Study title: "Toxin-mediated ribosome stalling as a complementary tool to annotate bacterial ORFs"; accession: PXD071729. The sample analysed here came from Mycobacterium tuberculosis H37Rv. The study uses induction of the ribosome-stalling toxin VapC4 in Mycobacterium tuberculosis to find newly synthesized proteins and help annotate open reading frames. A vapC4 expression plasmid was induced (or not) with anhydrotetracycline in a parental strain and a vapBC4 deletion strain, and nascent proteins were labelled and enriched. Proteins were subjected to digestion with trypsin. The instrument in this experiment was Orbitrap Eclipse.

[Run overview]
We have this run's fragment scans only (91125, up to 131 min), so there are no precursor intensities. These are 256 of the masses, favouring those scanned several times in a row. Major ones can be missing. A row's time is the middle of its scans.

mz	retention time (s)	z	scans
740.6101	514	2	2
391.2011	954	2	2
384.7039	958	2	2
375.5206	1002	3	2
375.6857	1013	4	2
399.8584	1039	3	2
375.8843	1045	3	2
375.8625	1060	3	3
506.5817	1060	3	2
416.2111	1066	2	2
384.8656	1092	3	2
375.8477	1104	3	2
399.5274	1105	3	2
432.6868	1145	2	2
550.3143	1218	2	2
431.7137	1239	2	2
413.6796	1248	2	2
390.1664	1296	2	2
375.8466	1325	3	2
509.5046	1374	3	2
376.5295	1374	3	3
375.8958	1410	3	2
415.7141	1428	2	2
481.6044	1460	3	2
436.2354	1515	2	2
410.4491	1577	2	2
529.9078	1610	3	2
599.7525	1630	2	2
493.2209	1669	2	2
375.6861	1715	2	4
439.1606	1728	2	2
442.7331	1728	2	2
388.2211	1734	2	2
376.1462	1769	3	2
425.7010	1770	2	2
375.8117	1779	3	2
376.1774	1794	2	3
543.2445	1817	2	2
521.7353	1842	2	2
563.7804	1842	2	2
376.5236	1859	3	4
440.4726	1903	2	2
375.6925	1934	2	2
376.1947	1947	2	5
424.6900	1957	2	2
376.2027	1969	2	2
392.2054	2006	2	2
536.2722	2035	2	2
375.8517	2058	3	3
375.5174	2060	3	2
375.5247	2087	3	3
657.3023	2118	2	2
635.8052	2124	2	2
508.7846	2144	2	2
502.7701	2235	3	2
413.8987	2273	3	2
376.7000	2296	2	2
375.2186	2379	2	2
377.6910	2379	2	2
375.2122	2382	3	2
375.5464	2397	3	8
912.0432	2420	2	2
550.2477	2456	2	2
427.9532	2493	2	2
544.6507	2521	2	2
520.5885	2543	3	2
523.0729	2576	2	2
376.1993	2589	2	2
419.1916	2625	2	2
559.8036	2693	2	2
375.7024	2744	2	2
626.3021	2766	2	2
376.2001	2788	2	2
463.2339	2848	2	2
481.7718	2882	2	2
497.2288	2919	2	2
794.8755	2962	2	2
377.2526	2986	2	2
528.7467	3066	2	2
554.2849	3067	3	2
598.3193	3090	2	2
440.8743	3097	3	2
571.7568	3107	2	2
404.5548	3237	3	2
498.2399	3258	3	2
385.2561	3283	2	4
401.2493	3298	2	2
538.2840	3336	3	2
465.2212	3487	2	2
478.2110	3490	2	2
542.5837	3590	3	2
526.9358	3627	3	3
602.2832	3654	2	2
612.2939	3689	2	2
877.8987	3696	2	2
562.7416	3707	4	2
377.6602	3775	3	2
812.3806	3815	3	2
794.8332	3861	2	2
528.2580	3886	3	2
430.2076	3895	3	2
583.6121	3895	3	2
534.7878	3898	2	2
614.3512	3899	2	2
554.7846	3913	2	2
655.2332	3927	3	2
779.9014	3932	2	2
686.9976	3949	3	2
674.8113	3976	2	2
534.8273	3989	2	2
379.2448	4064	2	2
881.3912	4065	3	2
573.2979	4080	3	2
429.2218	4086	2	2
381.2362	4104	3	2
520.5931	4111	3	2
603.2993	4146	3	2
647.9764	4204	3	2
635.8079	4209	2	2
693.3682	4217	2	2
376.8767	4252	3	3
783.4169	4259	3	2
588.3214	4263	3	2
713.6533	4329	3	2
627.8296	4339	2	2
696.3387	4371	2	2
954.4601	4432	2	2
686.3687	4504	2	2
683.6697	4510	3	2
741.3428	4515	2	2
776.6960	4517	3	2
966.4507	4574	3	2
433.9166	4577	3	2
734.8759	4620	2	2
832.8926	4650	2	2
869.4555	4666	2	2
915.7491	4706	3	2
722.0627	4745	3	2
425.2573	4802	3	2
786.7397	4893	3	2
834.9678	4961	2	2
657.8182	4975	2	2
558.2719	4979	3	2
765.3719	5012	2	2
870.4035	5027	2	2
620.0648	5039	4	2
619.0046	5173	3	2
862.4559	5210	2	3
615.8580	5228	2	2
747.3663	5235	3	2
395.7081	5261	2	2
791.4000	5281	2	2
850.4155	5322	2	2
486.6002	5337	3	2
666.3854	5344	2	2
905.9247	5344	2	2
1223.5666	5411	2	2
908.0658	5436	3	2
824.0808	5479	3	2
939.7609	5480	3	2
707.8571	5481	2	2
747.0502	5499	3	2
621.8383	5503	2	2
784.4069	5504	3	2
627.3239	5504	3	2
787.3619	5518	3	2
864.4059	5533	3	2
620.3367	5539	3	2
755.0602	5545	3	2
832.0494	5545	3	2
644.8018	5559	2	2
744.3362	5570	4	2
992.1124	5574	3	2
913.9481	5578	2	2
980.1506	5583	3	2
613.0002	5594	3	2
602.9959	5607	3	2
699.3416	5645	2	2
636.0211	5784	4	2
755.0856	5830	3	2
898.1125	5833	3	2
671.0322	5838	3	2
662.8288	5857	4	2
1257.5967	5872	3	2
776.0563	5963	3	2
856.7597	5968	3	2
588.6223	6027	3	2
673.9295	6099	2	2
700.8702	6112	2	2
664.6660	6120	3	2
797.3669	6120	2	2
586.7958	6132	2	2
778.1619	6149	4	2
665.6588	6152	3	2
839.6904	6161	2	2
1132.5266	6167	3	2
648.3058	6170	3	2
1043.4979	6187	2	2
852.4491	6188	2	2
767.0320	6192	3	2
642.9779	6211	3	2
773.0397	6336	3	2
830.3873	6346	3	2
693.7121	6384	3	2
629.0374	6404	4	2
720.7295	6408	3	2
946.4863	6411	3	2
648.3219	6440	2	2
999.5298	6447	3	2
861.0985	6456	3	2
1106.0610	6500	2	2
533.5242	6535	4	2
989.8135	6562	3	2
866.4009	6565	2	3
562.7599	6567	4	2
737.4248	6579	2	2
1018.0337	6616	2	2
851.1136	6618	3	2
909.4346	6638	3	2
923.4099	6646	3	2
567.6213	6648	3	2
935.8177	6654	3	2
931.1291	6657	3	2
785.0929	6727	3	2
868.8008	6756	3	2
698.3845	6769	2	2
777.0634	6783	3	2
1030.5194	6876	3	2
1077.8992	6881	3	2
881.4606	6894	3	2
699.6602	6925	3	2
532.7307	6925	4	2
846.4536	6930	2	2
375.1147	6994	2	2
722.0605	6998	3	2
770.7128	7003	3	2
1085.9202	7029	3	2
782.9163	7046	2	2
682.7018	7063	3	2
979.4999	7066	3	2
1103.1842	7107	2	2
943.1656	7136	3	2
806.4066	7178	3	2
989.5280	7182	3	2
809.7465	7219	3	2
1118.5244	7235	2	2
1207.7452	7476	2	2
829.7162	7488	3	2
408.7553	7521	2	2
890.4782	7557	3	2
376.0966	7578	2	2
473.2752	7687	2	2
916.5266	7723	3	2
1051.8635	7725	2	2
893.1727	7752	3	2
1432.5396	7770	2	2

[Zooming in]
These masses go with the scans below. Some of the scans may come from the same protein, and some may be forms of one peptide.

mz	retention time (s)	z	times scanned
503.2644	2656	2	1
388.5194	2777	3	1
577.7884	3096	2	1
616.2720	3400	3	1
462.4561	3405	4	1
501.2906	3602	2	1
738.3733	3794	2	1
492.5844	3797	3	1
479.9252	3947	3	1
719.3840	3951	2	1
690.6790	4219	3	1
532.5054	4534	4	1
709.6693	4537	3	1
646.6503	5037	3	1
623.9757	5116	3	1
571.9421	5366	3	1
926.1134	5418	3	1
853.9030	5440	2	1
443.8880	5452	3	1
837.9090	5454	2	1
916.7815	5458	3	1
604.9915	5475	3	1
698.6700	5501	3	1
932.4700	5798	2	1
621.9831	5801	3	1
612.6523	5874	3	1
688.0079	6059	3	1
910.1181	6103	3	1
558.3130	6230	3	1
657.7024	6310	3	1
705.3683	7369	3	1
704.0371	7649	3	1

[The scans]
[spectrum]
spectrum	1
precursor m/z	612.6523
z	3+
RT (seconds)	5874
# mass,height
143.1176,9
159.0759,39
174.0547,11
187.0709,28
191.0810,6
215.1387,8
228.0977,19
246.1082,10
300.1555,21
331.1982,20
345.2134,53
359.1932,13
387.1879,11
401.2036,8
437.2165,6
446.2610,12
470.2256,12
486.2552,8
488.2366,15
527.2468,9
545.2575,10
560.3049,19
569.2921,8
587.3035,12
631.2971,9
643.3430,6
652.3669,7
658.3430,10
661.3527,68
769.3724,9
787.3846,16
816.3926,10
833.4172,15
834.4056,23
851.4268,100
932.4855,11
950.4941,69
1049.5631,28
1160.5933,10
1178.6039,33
Matches: {"DAITSGIEVVW[Trp->Kynurenin]TNTPTK": "90%"}
Source protein: Catalase-peroxidase (katG, P9WIE5)
Peak identities:
159.0759 → a2
187.0709 → b2
215.1387 → internal-IT
228.0977 → internal-TSG-H2O
246.1082 → internal-TSG
300.1555 → b3
345.2134 → y3
359.1932 → internal-ITSG
387.1879 → internal-SGIE
401.2036 → b4
446.2610 → y4
470.2256 → b5-H2O
488.2366 → b5
527.2468 → b6-H2O
545.2575 → b6
560.3049 → y5
643.3430 → y6-H2O
658.3430 → b7
661.3527 → y6
769.3724 → b8-H2O
787.3846 → b8
833.4172 → y7-H2O
834.4056 → y7-NH3
851.4268 → y7
932.4855 → y8-H2O
950.4941 → y8
1049.5631 → y9
1160.5933 → y10-H2O
1178.6039 → y10

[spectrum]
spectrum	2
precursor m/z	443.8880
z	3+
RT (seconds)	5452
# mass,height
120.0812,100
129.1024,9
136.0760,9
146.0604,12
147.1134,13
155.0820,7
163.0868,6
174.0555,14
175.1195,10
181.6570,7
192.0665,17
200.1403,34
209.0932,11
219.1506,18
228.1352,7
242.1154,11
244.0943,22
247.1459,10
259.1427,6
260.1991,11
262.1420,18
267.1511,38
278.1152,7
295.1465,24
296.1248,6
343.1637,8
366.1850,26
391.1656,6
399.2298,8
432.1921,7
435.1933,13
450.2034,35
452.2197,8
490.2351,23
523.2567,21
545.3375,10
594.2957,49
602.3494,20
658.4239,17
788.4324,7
Matches: {"FVQDFVAAW[Trp->Kynurenin]DK": "90%"}
Source protein: Catalase-peroxidase (katG, P9WIE5)
Peak identities:
120.0812 → immonium F
129.1024 → y1-H2O
147.1134 → y1
219.1506 → a2
247.1459 → b2
262.1420 → y2
343.1637 → internal-VQD
391.1656 → internal-QDF
435.1933 → y3-NH3
452.2197 → y3
490.2351 → b4
523.2567 → y4
594.2957 → y5

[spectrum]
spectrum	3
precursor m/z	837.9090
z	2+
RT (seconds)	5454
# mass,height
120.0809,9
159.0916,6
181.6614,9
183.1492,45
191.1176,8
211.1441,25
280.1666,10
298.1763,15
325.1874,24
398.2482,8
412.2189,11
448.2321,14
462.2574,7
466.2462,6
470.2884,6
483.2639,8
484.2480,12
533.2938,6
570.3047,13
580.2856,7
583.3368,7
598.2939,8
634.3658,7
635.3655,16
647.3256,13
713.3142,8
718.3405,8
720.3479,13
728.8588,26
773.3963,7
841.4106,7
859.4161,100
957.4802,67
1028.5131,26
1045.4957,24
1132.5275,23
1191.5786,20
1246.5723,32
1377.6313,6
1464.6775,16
Matches: {"FAPLNSWPDNASLDK": "99%"}
Source protein: Catalase-peroxidase (katG, P9WIE5)
Peak identities:
120.0809 → immonium F
159.0916 → immonium W
191.1176 → a2
325.1874 → internal-PLN
412.2189 → internal-PLNS
462.2574 → y4
533.2938 → y5
720.3479 → y13-NH3 2+
728.8588 → y13 2+
841.4106 → y8-H2O
859.4161 → y8
1045.4957 → y9
1132.5275 → y10
1246.5723 → y11
Likely also present: PLSGEYAPSPLDWSR/2 at m/z 837.91, with b2 211.1441, b3 298.1763, y3 448.2321, b7 718.3405, y6 773.3963, y8 957.4802, y9 1028.5131, y10 1191.5786, y13 1464.6775

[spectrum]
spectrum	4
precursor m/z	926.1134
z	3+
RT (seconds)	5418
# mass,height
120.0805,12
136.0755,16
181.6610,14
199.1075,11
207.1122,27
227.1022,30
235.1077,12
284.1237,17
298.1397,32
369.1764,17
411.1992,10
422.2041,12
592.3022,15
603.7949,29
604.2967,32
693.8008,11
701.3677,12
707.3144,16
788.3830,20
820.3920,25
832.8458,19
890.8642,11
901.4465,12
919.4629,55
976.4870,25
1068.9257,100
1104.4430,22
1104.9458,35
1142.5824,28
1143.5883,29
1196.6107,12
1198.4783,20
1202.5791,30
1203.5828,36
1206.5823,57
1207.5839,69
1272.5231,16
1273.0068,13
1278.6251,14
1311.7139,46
Matches: {"THGAGPADLVGPEPEAAPLEQM[Oxidation]GLGW[Dioxidation]K": "35%"}
Source protein: Catalase-peroxidase (katG, P9WIE5), if the peptide is right
Peak identities:
284.1237 → internal-PAD
298.1397 → internal-PEA
369.1764 → internal-PEAA
422.2041 → y3
592.3022 → y5
603.7949 → y10 2+
604.2967 → y10 2+ M+1
707.3144 → b8
820.3920 → b9
901.4465 → b10-H2O
919.4629 → b10
976.4870 → b11
1142.5824 → y10-CH4SO
1143.5883 → y10-CH4SO M+1
1202.5791 → b13
1203.5828 → b13 M+1
1206.5823 → y10
1207.5839 → y10 M+1

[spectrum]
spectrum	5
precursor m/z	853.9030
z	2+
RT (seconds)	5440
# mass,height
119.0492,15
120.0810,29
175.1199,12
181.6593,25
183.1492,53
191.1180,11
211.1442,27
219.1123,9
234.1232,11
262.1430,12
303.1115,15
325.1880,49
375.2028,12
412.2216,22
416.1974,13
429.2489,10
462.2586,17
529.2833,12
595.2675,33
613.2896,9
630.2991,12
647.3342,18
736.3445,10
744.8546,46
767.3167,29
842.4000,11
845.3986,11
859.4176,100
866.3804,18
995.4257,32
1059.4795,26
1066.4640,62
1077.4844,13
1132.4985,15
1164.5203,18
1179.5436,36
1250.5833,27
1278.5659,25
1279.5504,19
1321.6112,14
Compared with scan 3, the neutral mass is about 31.99 Da heavier. Recurring here: that scan's y4 and y8. Moved by the same mass, divided by the ion's charge: scan 3's y9 to 1077.4844, y10 to 1164.5203, y11 to 1278.5659, y13 2+ to 744.8546.
Matches: {"FAPLNSW[Dioxidation]PDNASLDK": "90%"}
Source protein: Catalase-peroxidase (katG, P9WIE5)
Peak identities:
120.0810 → immonium F
183.1492 → internal-PL-CO
191.1180 → a2
211.1442 → internal-PL
219.1123 → b2
262.1430 → y2
325.1880 → internal-PLN
412.2216 → internal-PLNS
429.2489 → b4
462.2586 → y4
613.2896 → b6-NH3
630.2991 → y6-NH3
647.3342 → y6
736.3445 → y13-NH3 2+
744.8546 → y13 2+
842.4000 → y8-NH3
845.3986 → precursor-NH3 2+
859.4176 → y8
1059.4795 → y9-H2O
1077.4844 → y9
1164.5203 → y10
1278.5659 → y11

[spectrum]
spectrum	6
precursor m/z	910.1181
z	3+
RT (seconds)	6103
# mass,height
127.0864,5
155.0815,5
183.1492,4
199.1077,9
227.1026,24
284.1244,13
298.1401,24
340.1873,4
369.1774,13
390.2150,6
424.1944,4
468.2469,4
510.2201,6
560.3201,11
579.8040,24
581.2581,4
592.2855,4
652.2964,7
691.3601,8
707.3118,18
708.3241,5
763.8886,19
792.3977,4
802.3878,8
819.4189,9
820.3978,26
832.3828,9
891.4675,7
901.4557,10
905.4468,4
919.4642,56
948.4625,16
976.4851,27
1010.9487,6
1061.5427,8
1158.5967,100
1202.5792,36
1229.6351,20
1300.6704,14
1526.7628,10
Matches: {"THGAGPADLVGPEPEAAPLEQMGLGWK": "99%"}
Source protein: Catalase-peroxidase (katG, P9WIE5)
Peak identities:
127.0864 → internal-GP-CO
155.0815 → internal-GP
199.1077 → internal-PE-CO
227.1026 → internal-PE
284.1244 → internal-PAD
298.1401 → internal-PEA
340.1873 → internal-PLE
369.1774 → internal-PEAA
390.2150 → y3
424.1944 → b5
468.2469 → internal-PLEQ
560.3201 → y5
579.8040 → y10 2+
592.2855 → b7
691.3601 → y6
707.3118 → b8
763.8886 → y14 2+
792.3977 → a9
802.3878 → b9-H2O
819.4189 → y7
820.3978 → b9
891.4675 → a10
901.4557 → b10-H2O
905.4468 → y17 2+
919.4642 → b10
948.4625 → y8
976.4851 → b11
1061.5427 → y9
1158.5967 → y10
1202.5792 → b13
1229.6351 → y11
1300.6704 → y12
1526.7628 → y14

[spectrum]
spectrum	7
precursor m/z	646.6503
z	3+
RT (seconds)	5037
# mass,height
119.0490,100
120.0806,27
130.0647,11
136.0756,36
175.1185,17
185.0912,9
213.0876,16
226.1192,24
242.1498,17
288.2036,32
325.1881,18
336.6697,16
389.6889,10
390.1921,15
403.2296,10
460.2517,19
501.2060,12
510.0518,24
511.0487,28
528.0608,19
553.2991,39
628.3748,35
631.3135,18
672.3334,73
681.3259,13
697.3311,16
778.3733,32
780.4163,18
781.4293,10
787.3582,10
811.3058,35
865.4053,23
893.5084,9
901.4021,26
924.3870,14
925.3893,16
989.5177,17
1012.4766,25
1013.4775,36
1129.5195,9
Matches: {"LQPQVGWEVNDPDGDLR": "99%"}
Source protein: Catalase-peroxidase (katG, P9WIE5)
Peak identities:
175.1185 → y1
242.1498 → b2
288.2036 → y2
325.1881 → internal-PQV
336.6697 → y6 2+
403.2296 → y3
460.2517 → y4
672.3334 → y6
697.3311 → internal-PQVGWE
787.3582 → y7
901.4021 → y8
1129.5195 → y10
Likely also present: RNDDM[Oxidation]YLFSPYDVER/3 at m/z 645.96, with b4 501.2060, y6 778.3733, b6 811.3058, y7 865.4053, b7 924.3870, y8 1012.4766

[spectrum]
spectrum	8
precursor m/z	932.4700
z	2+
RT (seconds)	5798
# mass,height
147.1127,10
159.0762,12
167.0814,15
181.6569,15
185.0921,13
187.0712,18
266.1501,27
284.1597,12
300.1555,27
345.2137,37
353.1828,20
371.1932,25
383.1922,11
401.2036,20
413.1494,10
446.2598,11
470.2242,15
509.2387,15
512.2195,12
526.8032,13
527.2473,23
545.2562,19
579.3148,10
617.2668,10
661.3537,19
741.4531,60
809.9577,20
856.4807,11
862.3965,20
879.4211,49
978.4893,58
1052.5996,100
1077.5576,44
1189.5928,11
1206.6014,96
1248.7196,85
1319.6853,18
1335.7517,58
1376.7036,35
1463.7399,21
Compared with scan 1, this peptide measures about 27.99 Da heavier. Recurring here: that scan's b2, b3, b4, b6, y3, y4 and y6. Moved by the same mass: scan 1's y7 to 879.4211, y8 to 978.4893, y9 to 1077.5576, y10 to 1206.6014.
Matches: {"DAITSGIEVVW[Dioxidation]TNTPTK": "90%"}
Source protein: Catalase-peroxidase (katG, P9WIE5)
Peak identities:
147.1127 → y1
159.0762 → a2
187.0712 → b2
300.1555 → b3
345.2137 → y3
383.1922 → b4-H2O
401.2036 → b4
446.2598 → y4
470.2242 → b5-H2O
527.2473 → b6-H2O
545.2562 → b6
661.3537 → y6
862.3965 → y7-NH3
879.4211 → y7
978.4893 → y8
1077.5576 → y9
1206.6014 → y10
1319.6853 → y11
1376.7036 → y12
1463.7399 → y13

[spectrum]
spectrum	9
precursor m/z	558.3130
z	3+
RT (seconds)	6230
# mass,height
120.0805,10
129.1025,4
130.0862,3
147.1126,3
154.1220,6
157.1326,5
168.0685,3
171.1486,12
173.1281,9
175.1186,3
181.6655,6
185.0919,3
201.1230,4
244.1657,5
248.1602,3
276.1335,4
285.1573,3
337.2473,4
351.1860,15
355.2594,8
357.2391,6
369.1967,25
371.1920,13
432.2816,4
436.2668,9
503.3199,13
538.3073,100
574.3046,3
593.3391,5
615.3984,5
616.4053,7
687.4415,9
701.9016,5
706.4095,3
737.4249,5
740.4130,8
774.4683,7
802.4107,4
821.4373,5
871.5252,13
Matches: {"AGIFQGVEPSAIAALTK": "99%"}
Source protein: CRP-like cAMP-activated global transcriptional regulator (crp, P9WMH3)
Peak identities:
120.0805 → immonium F
129.1025 → y1-H2O
130.0862 → y1-NH3
147.1126 → y1
248.1602 → y2
285.1573 → internal-QGV
432.2816 → y4
436.2668 → y9 2+
503.3199 → y5
574.3046 → b6
616.4053 → y6
687.4415 → y7
774.4683 → y8
802.4107 → b8
871.5252 → y9

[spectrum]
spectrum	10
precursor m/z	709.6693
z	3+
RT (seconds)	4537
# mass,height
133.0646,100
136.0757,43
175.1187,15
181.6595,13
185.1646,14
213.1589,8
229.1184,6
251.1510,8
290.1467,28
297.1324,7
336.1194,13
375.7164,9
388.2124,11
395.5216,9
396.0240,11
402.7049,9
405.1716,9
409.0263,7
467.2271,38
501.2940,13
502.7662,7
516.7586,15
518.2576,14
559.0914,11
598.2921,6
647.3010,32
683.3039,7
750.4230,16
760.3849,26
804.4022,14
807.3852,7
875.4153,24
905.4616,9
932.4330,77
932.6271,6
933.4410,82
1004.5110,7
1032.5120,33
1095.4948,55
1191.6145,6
Matches: {"LHHISTDEVYGDLELDDR": "99%"}
Source protein: dTDP-glucose 4,6-dehydratase (rmlB, P9WN65)
Peak identities:
136.0757 → immonium Y
175.1187 → y1
229.1184 → internal-EV
251.1510 → b2
290.1467 → y2
336.1194 → internal-YGD
388.2124 → b3
402.7049 → b7 2+
405.1716 → y3
467.2271 → b8 2+
501.2940 → b4
516.7586 → b9 2+
518.2576 → y4
598.2921 → b10 2+
647.3010 → y5
760.3849 → y6
804.4022 → b7
875.4153 → y7
932.4330 → y8
933.4410 → b8
1004.5110 → a9
1032.5120 → b9
1095.4948 → y9

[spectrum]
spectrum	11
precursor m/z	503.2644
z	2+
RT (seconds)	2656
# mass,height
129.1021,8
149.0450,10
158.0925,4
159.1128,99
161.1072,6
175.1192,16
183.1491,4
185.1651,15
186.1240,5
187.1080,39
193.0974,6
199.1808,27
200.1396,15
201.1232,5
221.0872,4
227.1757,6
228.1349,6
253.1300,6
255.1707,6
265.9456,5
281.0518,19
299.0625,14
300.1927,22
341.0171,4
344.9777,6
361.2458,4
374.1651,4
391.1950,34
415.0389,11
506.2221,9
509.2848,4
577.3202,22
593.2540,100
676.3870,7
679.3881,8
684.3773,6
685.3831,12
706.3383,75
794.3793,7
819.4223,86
Matches: {"SVLISDSER": "99%"}
Source protein: CRP-like cAMP-activated global transcriptional regulator (crp, P9WMH3)
Peak identities:
158.0925 → y1-NH3
159.1128 → a2
175.1192 → y1
187.1080 → b2
199.1808 → internal-LI-CO
201.1232 → internal-IS
227.1757 → internal-LI
300.1927 → b3
374.1651 → y3-NH3
391.1950 → y3
506.2221 → y4
593.2540 → y5
706.3383 → y6
819.4223 → y7

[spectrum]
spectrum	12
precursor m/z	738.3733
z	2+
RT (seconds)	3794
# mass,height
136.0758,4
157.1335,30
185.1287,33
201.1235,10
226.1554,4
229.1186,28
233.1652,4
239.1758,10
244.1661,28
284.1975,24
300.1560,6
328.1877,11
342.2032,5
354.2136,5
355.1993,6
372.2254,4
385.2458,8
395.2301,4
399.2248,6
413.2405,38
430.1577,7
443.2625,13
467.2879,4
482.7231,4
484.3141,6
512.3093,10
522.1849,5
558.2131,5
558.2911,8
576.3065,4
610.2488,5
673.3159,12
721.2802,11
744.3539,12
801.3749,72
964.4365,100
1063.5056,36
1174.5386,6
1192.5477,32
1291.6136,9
Matches: {"ALVEVYGADDAQPK": "99%"}
Source protein: Catalase-peroxidase (katG, P9WIE5)
Peak identities:
136.0758 → immonium Y
157.1335 → a2
185.1287 → b2
201.1235 → internal-VE-CO
226.1554 → y2-H2O
229.1186 → internal-VE
244.1661 → y2
284.1975 → b3
328.1877 → internal-VEV
342.2032 → internal-LVE
354.2136 → y3-H2O
355.1993 → y3-NH3
372.2254 → y3
385.2458 → a4
395.2301 → b4-H2O
413.2405 → b4
430.1577 → internal-DDAQ
443.2625 → y4
482.7231 → y9 2+
484.3141 → a5
512.3093 → b5
558.2911 → y5
673.3159 → y6
744.3539 → y7
801.3749 → y8
964.4365 → y9
1063.5056 → y10
1174.5386 → y11-H2O
1192.5477 → y11
1291.6136 → y12

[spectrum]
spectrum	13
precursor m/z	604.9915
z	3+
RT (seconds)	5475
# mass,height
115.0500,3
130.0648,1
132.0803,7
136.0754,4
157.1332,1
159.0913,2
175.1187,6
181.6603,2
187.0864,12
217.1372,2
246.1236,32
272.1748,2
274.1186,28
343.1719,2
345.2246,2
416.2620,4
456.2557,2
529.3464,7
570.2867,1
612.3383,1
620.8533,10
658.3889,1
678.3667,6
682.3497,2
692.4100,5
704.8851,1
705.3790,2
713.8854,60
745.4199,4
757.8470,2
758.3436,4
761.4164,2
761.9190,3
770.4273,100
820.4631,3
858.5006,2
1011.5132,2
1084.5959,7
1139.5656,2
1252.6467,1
Matches: {"SWIADRPEISEQLLR": "98%"}
Source protein: CRP-like cAMP-activated global transcriptional regulator (crp, P9WMH3)
Peak identities:
159.0913 → immonium W
175.1187 → y1
246.1236 → a2
274.1186 → b2
343.1719 → internal-ADR
456.2557 → internal-IADR
529.3464 → y4
612.3383 → y10-NH3 2+
620.8533 → y10 2+
658.3889 → y5
678.3667 → y11 2+
704.8851 → y12-H2O 2+
705.3790 → y12-NH3 2+
713.8854 → y12 2+
745.4199 → y6
761.4164 → y13-H2O 2+
761.9190 → y13-NH3 2+
770.4273 → y13 2+
858.5006 → y7
1084.5959 → y9

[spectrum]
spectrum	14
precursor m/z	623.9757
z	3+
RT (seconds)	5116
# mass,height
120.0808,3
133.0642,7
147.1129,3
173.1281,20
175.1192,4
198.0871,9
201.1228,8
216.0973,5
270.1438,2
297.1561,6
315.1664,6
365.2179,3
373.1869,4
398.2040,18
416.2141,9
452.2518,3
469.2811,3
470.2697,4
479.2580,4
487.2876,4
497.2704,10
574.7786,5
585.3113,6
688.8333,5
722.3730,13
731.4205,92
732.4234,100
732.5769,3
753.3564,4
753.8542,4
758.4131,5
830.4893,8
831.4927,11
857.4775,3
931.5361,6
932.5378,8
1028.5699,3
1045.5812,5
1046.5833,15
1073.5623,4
Matches: {"RWLEHPEELADEFAK": "90%"}
Source protein: Catalase-peroxidase (katG, P9WIE5)
Peak identities:
120.0808 → immonium F
147.1129 → y1
201.1228 → y2-NH3
365.2179 → y3
574.7786 → y10 2+
585.3113 → b4
688.8333 → b11 2+
722.3730 → b5
753.3564 → b12 2+
753.8542 → b12 2+ M+1
Likely also present: SLNTVPFQIAR/2 at m/z 623.35, with y1 175.1192, b3 315.1664, b4 416.2141, y6 731.4205, y7 830.4893, y8 931.5361, y9 1045.5812

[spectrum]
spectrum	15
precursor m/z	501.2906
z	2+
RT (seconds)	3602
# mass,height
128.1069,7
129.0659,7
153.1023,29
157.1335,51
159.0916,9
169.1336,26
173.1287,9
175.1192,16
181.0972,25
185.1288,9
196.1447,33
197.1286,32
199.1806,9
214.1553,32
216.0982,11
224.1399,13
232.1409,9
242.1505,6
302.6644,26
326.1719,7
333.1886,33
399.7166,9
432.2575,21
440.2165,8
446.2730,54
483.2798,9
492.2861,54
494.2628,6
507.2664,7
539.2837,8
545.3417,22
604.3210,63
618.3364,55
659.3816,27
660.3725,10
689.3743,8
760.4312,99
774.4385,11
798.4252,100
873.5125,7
Matches: {"QITNVLTGR": "99%"}
Source protein: dTDP-glucose 4,6-dehydratase (rmlB, P9WN65)
Peak identities:
175.1192 → y1
214.1553 → a2
216.0982 → internal-TN
224.1399 → b2-H2O
232.1409 → y2
242.1505 → b2
326.1719 → b3-NH3
333.1886 → y3
440.2165 → b4-NH3
446.2730 → y4
492.2861 → precursor-H2O 2+
539.2837 → b5-NH3
545.3417 → y5
659.3816 → y6
760.4312 → y7
873.5125 → y8

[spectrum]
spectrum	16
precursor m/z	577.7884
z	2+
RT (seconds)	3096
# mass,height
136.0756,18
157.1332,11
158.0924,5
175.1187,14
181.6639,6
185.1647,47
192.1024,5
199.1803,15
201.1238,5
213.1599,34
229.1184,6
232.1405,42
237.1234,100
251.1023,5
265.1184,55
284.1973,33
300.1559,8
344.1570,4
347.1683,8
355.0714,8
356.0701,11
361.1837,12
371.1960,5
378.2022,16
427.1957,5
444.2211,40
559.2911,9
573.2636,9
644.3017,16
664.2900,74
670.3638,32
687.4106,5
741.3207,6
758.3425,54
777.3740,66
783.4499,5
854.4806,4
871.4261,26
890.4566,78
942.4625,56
Matches: {"TYLISSEGER": "99%"}
Source protein: dTDP-glucose 4,6-dehydratase (rmlB, P9WN65)
Peak identities:
136.0756 → immonium Y
158.0924 → y1-NH3
175.1187 → y1
201.1238 → internal-IS
237.1234 → a2
265.1184 → b2
344.1570 → y3-NH3
361.1837 → y3
378.2022 → b3
664.2900 → y6
777.3740 → y7
890.4566 → y8
Likely also present: LDAALPQAQAR/2 at m/z 577.32, with b2 229.1184, b3 300.1559, y6 670.3638, y7 783.4499, y8 854.4806

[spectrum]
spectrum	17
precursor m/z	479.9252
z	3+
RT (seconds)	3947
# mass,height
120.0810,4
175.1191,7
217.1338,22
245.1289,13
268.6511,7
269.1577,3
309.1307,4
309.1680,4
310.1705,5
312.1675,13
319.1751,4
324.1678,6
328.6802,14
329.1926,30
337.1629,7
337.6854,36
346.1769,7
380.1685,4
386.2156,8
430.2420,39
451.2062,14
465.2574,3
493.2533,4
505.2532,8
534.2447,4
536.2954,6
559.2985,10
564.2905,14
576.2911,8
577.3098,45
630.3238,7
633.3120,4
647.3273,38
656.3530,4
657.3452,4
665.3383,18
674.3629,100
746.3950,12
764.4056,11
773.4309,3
Matches: {"AAGHNITVPFTPGR": "99%"}
Source protein: Catalase-peroxidase (katG, P9WIE5)
Peak identities:
120.0810 → immonium F
175.1191 → y1
217.1338 → internal-PF-CO
245.1289 → internal-PF
309.1307 → internal-GHN
309.1680 → a4
312.1675 → y3-NH3
324.1678 → b7-H2O 2+
328.6802 → y6-H2O 2+
329.1926 → y3
337.1629 → b4
337.6854 → y6 2+
346.1769 → internal-PFT
380.1685 → internal-AGHN
430.2420 → y4
451.2062 → b5
536.2954 → a6
559.2985 → y5-H2O
564.2905 → b6
577.3098 → y5
647.3273 → b7-H2O
656.3530 → y6-H2O
665.3383 → b7
674.3629 → y6
746.3950 → b8-H2O
764.4056 → b8
773.4309 → y7

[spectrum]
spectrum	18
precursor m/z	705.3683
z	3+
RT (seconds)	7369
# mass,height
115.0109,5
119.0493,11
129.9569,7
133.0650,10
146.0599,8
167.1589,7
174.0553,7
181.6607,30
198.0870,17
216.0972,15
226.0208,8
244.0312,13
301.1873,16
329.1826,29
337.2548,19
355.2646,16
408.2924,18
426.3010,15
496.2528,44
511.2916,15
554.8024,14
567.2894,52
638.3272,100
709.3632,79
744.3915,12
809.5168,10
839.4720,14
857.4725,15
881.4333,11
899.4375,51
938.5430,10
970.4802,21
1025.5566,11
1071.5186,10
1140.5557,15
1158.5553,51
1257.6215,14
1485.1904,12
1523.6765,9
Matches: {"ASGLTVSQLVSTAW[Trp->Kynurenin]AAASSFR": "90%"}
Source protein: Catalase-peroxidase (katG, P9WIE5)
Peak identities:
198.0870 → b3-H2O
216.0972 → b3
301.1873 → a4
329.1826 → b4
496.2528 → y4
511.2916 → b6-H2O
567.2894 → y5
638.3272 → y6
709.3632 → y7
744.3915 → b8
839.4720 → b9-H2O
857.4725 → b9
881.4333 → y8-H2O
899.4375 → y8
970.4802 → y9
1025.5566 → b11-H2O
1071.5186 → y10
1140.5557 → y11-H2O
1158.5553 → y11
1257.6215 → y12

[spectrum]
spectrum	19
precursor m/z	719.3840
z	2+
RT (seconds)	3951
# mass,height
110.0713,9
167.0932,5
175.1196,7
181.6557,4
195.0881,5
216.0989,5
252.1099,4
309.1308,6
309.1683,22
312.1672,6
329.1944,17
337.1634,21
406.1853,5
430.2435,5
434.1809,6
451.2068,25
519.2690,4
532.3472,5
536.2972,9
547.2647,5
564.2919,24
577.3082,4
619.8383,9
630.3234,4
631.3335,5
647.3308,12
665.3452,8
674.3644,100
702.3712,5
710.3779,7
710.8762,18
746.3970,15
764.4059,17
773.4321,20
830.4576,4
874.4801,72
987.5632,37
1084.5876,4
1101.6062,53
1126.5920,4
The same neutral mass as scan 17, at another charge and at about the same time. Recurring here: scan 17's b7, b8, y1, y3, y4, y5, y6 and y7.
Matches: {"AAGHNITVPFTPGR": "99%"}
Source protein: Catalase-peroxidase (katG, P9WIE5)
Peak identities:
110.0713 → immonium H
167.0932 → internal-GH-CO
175.1196 → y1
195.0881 → internal-GH
252.1099 → internal-HN
309.1308 → internal-GHN
309.1683 → a4
312.1672 → y3-NH3
329.1944 → y3
337.1634 → b4
430.2435 → y4
434.1809 → b5-NH3
451.2068 → b5
536.2972 → a6
547.2647 → b6-NH3
564.2919 → b6
577.3082 → y5
619.8383 → y11 2+
647.3308 → b7-H2O
665.3452 → b7
674.3644 → y6
710.3779 → precursor-H2O 2+
710.8762 → precursor-NH3 2+
746.3970 → b8-H2O
764.4059 → b8
773.4321 → y7
874.4801 → y8
987.5632 → y9
1084.5876 → y10-NH3
1101.6062 → y10

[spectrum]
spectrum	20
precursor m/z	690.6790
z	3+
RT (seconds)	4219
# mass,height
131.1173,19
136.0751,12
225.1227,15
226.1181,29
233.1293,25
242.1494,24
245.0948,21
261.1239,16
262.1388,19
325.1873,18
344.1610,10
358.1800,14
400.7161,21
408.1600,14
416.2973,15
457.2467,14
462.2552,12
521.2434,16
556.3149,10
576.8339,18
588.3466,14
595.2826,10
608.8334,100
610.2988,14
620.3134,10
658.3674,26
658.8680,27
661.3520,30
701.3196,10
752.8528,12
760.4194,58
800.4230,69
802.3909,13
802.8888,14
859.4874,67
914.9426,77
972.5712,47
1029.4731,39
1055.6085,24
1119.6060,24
Matches: {"LQPQVGW[Trp->Kynurenin]EVNDPDGDLRK": "35%"}
Source protein: Catalase-peroxidase (katG, P9WIE5), if the peptide is right
Peak identities:
225.1227 → b2-NH3
242.1494 → b2
325.1873 → internal-PQV
400.7161 → y7 2+
416.2973 → y3
588.3466 → y5
610.2988 → y16 3+
701.3196 → internal-PQVGW[Trp->Kynurenin]E
752.8528 → y13 2+
800.4230 → y7
802.3909 → y14 2+
802.8888 → y14 2+ M+1
914.9426 → y16 2+

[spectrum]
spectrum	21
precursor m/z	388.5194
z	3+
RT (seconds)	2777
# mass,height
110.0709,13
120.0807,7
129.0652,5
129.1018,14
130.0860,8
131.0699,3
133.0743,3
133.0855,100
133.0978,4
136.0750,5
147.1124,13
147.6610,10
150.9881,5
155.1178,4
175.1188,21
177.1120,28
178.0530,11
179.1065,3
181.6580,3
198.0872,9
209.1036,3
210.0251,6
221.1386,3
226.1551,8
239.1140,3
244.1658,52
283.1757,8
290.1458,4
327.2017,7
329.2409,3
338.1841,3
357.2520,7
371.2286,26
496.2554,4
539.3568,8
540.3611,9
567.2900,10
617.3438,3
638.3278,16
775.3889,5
Matches: {"MAWHAAGTYR": "95%"}
Source protein: Catalase-peroxidase (katG, P9WIE5)
Peak identities:
110.0709 → immonium H
136.0750 → immonium Y
175.1188 → y1
338.1841 → y2
496.2554 → y4
567.2900 → y5
638.3278 → y6
775.3889 → y7

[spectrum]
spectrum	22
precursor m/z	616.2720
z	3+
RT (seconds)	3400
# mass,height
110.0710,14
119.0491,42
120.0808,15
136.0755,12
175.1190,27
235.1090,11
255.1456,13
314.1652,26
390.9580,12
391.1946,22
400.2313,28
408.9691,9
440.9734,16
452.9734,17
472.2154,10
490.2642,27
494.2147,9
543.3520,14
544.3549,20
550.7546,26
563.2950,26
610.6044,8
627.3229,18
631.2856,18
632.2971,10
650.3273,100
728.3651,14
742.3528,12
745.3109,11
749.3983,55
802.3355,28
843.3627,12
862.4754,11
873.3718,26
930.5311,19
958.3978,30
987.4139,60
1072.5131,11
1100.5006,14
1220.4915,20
Matches: {"LMDRDPDDFDHVTDR": "99%"}
Source protein: dTDP-glucose 4,6-dehydratase (rmlB, P9WN65)
Peak identities:
110.0710 → immonium H
120.0808 → immonium F
175.1190 → y1
314.1652 → y5 2+
391.1946 → y3
490.2642 → y4
494.2147 → y8-NH3 2+
610.6044 → precursor-NH3 3+
627.3229 → y5
631.2856 → b5
742.3528 → y6
843.3627 → b7
958.3978 → b8
987.4139 → y8-NH3
1220.4915 → b10

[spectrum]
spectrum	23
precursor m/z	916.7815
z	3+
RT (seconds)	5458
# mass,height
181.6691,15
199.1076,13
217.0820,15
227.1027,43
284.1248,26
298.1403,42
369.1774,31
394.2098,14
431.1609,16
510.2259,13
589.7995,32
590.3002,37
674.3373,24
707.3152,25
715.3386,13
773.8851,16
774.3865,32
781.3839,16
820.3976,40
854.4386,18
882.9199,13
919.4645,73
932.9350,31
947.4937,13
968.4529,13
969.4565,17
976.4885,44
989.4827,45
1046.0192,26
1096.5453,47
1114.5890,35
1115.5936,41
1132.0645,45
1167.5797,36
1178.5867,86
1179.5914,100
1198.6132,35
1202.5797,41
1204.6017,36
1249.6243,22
Matches: {"THGAGPADLVGPEPEAAPLEQM[Oxidation]GLGW[Trp->Kynurenin]K": "40%"}
Source protein: Catalase-peroxidase (katG, P9WIE5), if the peptide is right
Peak identities:
284.1248 → internal-PAD
298.1403 → internal-PEA
369.1774 → internal-PEAA
394.2098 → y3
589.7995 → y10 2+
590.3002 → y10 2+ M+1
707.3152 → b8
773.8851 → y14 2+
820.3976 → b9
919.4645 → b10
968.4529 → y8
976.4885 → b11
1114.5890 → y10-CH4SO
1115.5936 → y10-CH4SO M+1
1178.5867 → y10
1179.5914 → y10 M+1
1202.5797 → b13
1249.6243 → y11

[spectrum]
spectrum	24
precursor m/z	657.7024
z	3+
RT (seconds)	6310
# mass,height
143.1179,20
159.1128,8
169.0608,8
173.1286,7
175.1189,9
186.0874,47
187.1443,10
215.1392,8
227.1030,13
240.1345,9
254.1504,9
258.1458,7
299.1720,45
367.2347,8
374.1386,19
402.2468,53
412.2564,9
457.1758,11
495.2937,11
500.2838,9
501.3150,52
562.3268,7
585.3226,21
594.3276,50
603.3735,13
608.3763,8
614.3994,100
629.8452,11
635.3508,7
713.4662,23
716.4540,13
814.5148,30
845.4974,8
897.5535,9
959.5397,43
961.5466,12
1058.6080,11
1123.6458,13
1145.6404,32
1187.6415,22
Matches: {"ANLLTLSAPEM[Oxidation]TVLVGGLR": "99%"}
Source protein: Catalase-peroxidase (katG, P9WIE5)
Peak identities:
169.0608 → b2-NH3
175.1189 → y1
186.0874 → b2
187.1443 → internal-LT-CO
215.1392 → internal-LT
227.1030 → internal-PE
299.1720 → b3
374.1386 → internal-PEM[Oxidation]
402.2468 → y4
412.2564 → b4
495.2937 → b5-H2O
501.3150 → y5
562.3268 → y11-CH4SO 2+
585.3226 → y11-H2O 2+
594.3276 → y11 2+
608.3763 → b6-H2O
614.3994 → y6
629.8452 → y12 2+
713.4662 → y7
814.5148 → y8
897.5535 → y9-CH4SO
961.5466 → y9
1123.6458 → y11-CH4SO
1187.6415 → y11
Likely also present: GISVNELLETIK/2 at m/z 658.38, with b3 258.1458, y5 603.3735, y6 716.4540, y7 845.4974, y8 959.5397, y9 1058.6080, y10 1145.6404

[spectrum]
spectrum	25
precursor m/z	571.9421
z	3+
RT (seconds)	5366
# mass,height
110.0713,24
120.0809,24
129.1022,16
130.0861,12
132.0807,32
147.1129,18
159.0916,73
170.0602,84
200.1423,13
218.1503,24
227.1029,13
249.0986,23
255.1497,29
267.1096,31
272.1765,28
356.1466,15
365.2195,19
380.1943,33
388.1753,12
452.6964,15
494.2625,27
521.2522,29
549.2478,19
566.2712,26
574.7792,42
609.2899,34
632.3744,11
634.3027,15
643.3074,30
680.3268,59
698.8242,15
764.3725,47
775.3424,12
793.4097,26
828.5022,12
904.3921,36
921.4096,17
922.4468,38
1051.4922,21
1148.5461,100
Relative to scan 14, the neutral mass is about 156.10 Da lighter. Recurring here: scan 14's y1, y3 and y10 2+. Moved by the same mass: scan 14's b5 to 566.2712 (b4 here).
Matches: {"WLEHPEELADEFAK": "99%"}
Source protein: Catalase-peroxidase (katG, P9WIE5)
Peak identities:
110.0713 → immonium H
120.0809 → immonium F
129.1022 → y1-H2O
130.0861 → y1-NH3
147.1129 → y1
159.0916 → immonium W
218.1503 → y2
227.1029 → internal-PE
249.0986 → internal-EH-H2O
267.1096 → internal-EH
272.1765 → a2
356.1466 → internal-PEE
365.2195 → y3
380.1943 → internal-LEH
494.2625 → y4
566.2712 → b4
574.7792 → y10 2+
609.2899 → y5
634.3027 → y11-H2O 2+
643.3074 → y11 2+
680.3268 → y6
698.8242 → y12-H2O 2+
764.3725 → y13 2+
775.3424 → b13-H2O 2+
793.4097 → y7
921.4096 → b7
922.4468 → y8
1051.4922 → y9
1148.5461 → y10

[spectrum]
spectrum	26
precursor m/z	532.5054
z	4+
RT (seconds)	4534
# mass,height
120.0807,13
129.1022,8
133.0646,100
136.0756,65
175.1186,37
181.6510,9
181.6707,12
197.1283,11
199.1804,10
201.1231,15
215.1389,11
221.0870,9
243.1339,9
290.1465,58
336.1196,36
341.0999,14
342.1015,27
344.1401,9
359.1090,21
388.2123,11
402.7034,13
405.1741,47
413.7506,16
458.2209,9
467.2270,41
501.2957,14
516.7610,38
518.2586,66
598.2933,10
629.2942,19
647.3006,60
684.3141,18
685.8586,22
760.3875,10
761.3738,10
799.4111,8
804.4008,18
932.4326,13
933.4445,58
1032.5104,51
The same neutral mass as scan 10, at another charge and at about the same time. The peaks in common include scan 10's b10 2+, y1, y2, y3, y4, y5, y6 and y8.
Matches: {"LHHISTDEVYGDLELDDR": "99%"}
Source protein: dTDP-glucose 4,6-dehydratase (rmlB, P9WN65)
Peak identities:
136.0756 → immonium Y
175.1186 → y1
201.1231 → internal-IS
215.1389 → internal-LE-CO
243.1339 → internal-LE
290.1465 → y2
336.1196 → internal-YGD
388.2123 → b3
402.7034 → b7 2+
405.1741 → y3
458.2209 → b8-H2O 2+
467.2270 → b8 2+
501.2957 → b4
516.7610 → b9 2+
518.2586 → y4
598.2933 → b10 2+
629.2942 → y5-H2O
647.3006 → y5
684.3141 → b12 2+
760.3875 → y6
804.4008 → b7
932.4326 → y8
933.4445 → b8
1032.5104 → b9

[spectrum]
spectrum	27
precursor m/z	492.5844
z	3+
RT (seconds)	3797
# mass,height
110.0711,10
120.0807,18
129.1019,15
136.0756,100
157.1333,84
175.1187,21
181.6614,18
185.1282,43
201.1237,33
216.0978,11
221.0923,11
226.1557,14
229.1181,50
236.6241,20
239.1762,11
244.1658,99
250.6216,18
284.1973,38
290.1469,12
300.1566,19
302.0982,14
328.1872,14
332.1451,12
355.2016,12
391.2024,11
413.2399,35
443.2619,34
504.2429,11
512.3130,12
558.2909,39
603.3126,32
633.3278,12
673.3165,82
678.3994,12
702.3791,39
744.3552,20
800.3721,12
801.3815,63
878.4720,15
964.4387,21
Same neutral mass as scan 12, in a different charge state and at about the same time. Shared peaks include that scan's b5, y2, y4, y5, y6, y7, y8 and y9.
Matches: {"ALVEVYGADDAQPK": "99%"}
Source protein: Catalase-peroxidase (katG, P9WIE5)
Peak identities:
129.1019 → y1-H2O
136.0756 → immonium Y
157.1333 → a2
185.1282 → b2
201.1237 → internal-VE-CO
221.0923 → internal-YG
226.1557 → y2-H2O
229.1181 → internal-VE
244.1658 → y2
284.1973 → b3
302.0982 → internal-ADD
328.1872 → internal-VEV
355.2016 → y3-NH3
413.2399 → b4
443.2619 → y4
512.3130 → b5
558.2909 → y5
673.3165 → y6
744.3552 → y7
801.3815 → y8
964.4387 → y9

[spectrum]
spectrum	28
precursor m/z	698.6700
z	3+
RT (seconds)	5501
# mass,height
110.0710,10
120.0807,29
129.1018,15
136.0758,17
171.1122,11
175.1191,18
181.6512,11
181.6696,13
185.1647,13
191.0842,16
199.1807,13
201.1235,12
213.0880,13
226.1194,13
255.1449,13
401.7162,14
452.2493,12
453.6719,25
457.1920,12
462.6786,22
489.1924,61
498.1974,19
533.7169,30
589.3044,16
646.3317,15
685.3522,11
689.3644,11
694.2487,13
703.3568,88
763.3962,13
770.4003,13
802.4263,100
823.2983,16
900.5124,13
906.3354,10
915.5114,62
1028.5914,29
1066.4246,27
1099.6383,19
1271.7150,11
Matches: {"M[Oxidation]AM[Oxidation]NDVETAALIVGGHTFGK": "99%"}
Source protein: Catalase-peroxidase (katG, P9WIE5)
Peak identities:
110.0710 → immonium H
120.0807 → immonium F
129.1018 → y1-H2O
191.0842 → a2
401.7162 → y8 2+
452.2493 → y4
589.3044 → y5
646.3317 → y6
685.3522 → y7-H2O
694.2487 → b6
703.3568 → y7
802.4263 → y8
823.2983 → b7
906.3354 → b8-H2O
915.5114 → y9
1028.5914 → y10
1066.4246 → b10
1099.6383 → y11
1271.7150 → y13

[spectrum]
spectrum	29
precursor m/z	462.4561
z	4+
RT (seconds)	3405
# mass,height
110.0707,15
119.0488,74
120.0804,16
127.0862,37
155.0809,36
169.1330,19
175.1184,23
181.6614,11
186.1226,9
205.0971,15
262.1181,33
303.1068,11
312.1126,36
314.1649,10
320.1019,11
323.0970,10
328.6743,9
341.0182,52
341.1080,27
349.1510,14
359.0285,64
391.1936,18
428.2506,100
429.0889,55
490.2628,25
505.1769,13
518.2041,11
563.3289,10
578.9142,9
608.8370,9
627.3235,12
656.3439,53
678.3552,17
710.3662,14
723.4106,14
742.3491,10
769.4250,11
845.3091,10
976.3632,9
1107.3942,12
The same neutral mass as scan 22, at another charge and at about the same time. Shared peaks include scan 22's y1, y3, y4, y5, y5 2+ and y6.
Matches: {"LMDRDPDDFDHVTDR": "90%"}
Source protein: dTDP-glucose 4,6-dehydratase (rmlB, P9WN65)
Peak identities:
110.0707 → immonium H
120.0804 → immonium F
175.1184 → y1
314.1649 → y5 2+
391.1936 → y3
490.2628 → y4
627.3235 → y5
742.3491 → y6

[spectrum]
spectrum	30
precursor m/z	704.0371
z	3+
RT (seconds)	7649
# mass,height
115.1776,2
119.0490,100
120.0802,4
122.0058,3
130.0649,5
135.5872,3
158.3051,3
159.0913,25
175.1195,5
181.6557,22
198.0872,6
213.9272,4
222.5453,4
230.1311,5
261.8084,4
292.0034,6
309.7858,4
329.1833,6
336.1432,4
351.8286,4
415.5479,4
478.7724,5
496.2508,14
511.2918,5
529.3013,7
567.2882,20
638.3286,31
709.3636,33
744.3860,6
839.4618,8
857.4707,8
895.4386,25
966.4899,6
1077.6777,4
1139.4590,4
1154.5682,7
Against scan 18, this peptide measures about 3.99 Da lighter. The peaks in common include scan 18's b4, b8, b9, y4, y5, y6 and y7. Shifted by that mass: scan 18's y8 to 895.4386, y9 to 966.4899, y11 to 1154.5682.
Matches: {"ASGLTVSQLVSTAWAAASSFR": "99%"}
Source protein: Catalase-peroxidase (katG, P9WIE5)
Peak identities:
120.0802 → immonium F
159.0913 → immonium W
175.1195 → y1
198.0872 → b3-H2O
329.1833 → b4
496.2508 → y4
511.2918 → b6-H2O
529.3013 → b6
567.2882 → y5
638.3286 → y6
709.3636 → y7
744.3860 → b8
839.4618 → b9-H2O
857.4707 → b9
895.4386 → y8
966.4899 → y9
1154.5682 → y11

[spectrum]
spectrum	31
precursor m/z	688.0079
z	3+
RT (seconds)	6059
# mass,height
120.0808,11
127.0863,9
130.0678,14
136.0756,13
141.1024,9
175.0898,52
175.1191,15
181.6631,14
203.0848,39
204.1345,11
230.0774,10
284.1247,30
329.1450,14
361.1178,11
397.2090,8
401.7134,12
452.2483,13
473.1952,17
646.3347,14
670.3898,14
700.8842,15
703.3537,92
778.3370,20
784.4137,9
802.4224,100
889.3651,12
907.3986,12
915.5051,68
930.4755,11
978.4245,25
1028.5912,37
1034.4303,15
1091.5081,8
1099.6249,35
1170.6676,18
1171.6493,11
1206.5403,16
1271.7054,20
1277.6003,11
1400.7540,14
Against scan 28, the neutral mass is about 31.99 Da lighter. Recurring here: that scan's y6, y7, y8, y8 2+, y9, y10, y11 and y13. Moved by the same mass: that scan's b10 to 1034.4303.
Matches: {"MAMNDVETAALIVGGHTFGK": "99%"}
Source protein: Catalase-peroxidase (katG, P9WIE5)
Peak identities:
120.0808 → immonium F
175.0898 → a2
203.0848 → b2
204.1345 → y2
230.0774 → internal-ND
329.1450 → internal-NDV
361.1178 → internal-MND
401.7134 → y8 2+
452.2483 → y4
646.3347 → y6
700.8842 → y14 2+
703.3537 → y7
784.4137 → y8-H2O
802.4224 → y8
915.5051 → y9
930.4755 → y18 2+
1028.5912 → y10
1034.4303 → b10
1099.6249 → y11
1170.6676 → y12
1271.7054 → y13
1400.7540 → y14

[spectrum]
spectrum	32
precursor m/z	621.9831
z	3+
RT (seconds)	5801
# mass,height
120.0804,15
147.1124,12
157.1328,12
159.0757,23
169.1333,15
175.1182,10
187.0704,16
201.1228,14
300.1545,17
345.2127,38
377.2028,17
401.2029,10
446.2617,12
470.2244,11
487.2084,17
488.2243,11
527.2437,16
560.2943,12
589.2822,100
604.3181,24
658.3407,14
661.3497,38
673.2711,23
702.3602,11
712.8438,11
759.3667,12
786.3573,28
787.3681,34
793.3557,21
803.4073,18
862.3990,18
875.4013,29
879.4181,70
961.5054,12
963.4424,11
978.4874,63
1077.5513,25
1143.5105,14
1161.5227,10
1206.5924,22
Same neutral mass as scan 8, at another charge and at about the same time. Recurring here: scan 8's y1, y3, y4, y6, y7, y8, y9 and y10.
Matches: {"DAITSGIEVVW[Dioxidation]TNTPTK": "90%"}
Source protein: Catalase-peroxidase (katG, P9WIE5)
Peak identities:
147.1124 → y1
159.0757 → a2
187.0704 → b2
300.1545 → b3
345.2127 → y3
401.2029 → b4
446.2617 → y4
470.2244 → b5-H2O
527.2437 → b6-H2O
560.2943 → y5
658.3407 → b7
661.3497 → y6
862.3990 → y7-NH3
879.4181 → y7
978.4874 → y8
1077.5513 → y9
1206.5924 → y10

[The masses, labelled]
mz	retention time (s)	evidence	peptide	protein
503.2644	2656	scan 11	SVLISDSER	crp
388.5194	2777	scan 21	MAWHAAGTYR	katG
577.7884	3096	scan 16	TYLISSEGER	rmlB
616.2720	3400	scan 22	LMDRDPDDFDHVTDR	rmlB
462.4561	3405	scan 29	LMDRDPDDFDHVTDR	rmlB
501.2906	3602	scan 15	QITNVLTGR	rmlB
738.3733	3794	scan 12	ALVEVYGADDAQPK	katG
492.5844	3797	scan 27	ALVEVYGADDAQPK	katG
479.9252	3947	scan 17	AAGHNITVPFTPGR	katG
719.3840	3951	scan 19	AAGHNITVPFTPGR	katG
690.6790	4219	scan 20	LQPQVGW[Trp->Kynurenin]EVNDPDGDLRK (only a guess)	katG, if the peptide is right
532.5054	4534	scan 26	LHHISTDEVYGDLELDDR	rmlB
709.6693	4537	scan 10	LHHISTDEVYGDLELDDR	rmlB
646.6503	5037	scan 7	LQPQVGWEVNDPDGDLR	katG
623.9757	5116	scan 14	RWLEHPEELADEFAK	katG
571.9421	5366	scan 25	WLEHPEELADEFAK	katG
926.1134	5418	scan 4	THGAGPADLVGPEPEAAPLEQM[Oxidation]GLGW[Dioxidation]K (only a guess)	katG, if the peptide is right
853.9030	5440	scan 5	FAPLNSW[Dioxidation]PDNASLDK	katG
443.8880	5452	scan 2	FVQDFVAAW[Trp->Kynurenin]DK	katG
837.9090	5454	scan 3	FAPLNSWPDNASLDK	katG
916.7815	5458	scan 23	THGAGPADLVGPEPEAAPLEQM[Oxidation]GLGW[Trp->Kynurenin]K (only a guess)	katG, if the peptide is right
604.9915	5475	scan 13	SWIADRPEISEQLLR	crp
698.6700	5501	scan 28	M[Oxidation]AM[Oxidation]NDVETAALIVGGHTFGK	katG
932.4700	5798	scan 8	DAITSGIEVVW[Dioxidation]TNTPTK	katG
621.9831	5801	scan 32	DAITSGIEVVW[Dioxidation]TNTPTK	katG
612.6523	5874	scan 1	DAITSGIEVVW[Trp->Kynurenin]TNTPTK	katG
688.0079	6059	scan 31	MAMNDVETAALIVGGHTFGK	katG
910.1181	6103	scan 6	THGAGPADLVGPEPEAAPLEQMGLGWK	katG
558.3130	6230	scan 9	AGIFQGVEPSAIAALTK	crp
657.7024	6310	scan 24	ANLLTLSAPEM[Oxidation]TVLVGGLR	katG
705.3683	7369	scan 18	ASGLTVSQLVSTAW[Trp->Kynurenin]AAASSFR	katG
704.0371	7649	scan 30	ASGLTVSQLVSTAWAAASSFR	katG

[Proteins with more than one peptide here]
- Scans 1, 2, 3, 5, 6, 7, 8, 12, 14, 17, 18, 19, 21, 24, 25, 27, 28, 30, 31 and 32: 13 peptides of Catalase-peroxidase (katG, P9WIE5). These scans cover residues 105-114, 129-143, 255-301, 311-327, 396-410, 464-484, 499-515, 558-571, 614-632 and 706-730 of its 740 residues. Scans 4, 20 and 23 may belong here too.
- Scans 9, 11 and 13: 3 peptides of CRP-like cAMP-activated global transcriptional regulator (crp, P9WMH3). These scans cover residues 8-24, 111-125 and 210-218 of its 224 residues.
- Scans 10, 15, 16, 22, 26 and 29: 4 peptides of dTDP-glucose 4,6-dehydratase (rmlB, P9WN65). These scans cover residues 115-132, 191-199, 235-244 and 256-270 of its 331 residues.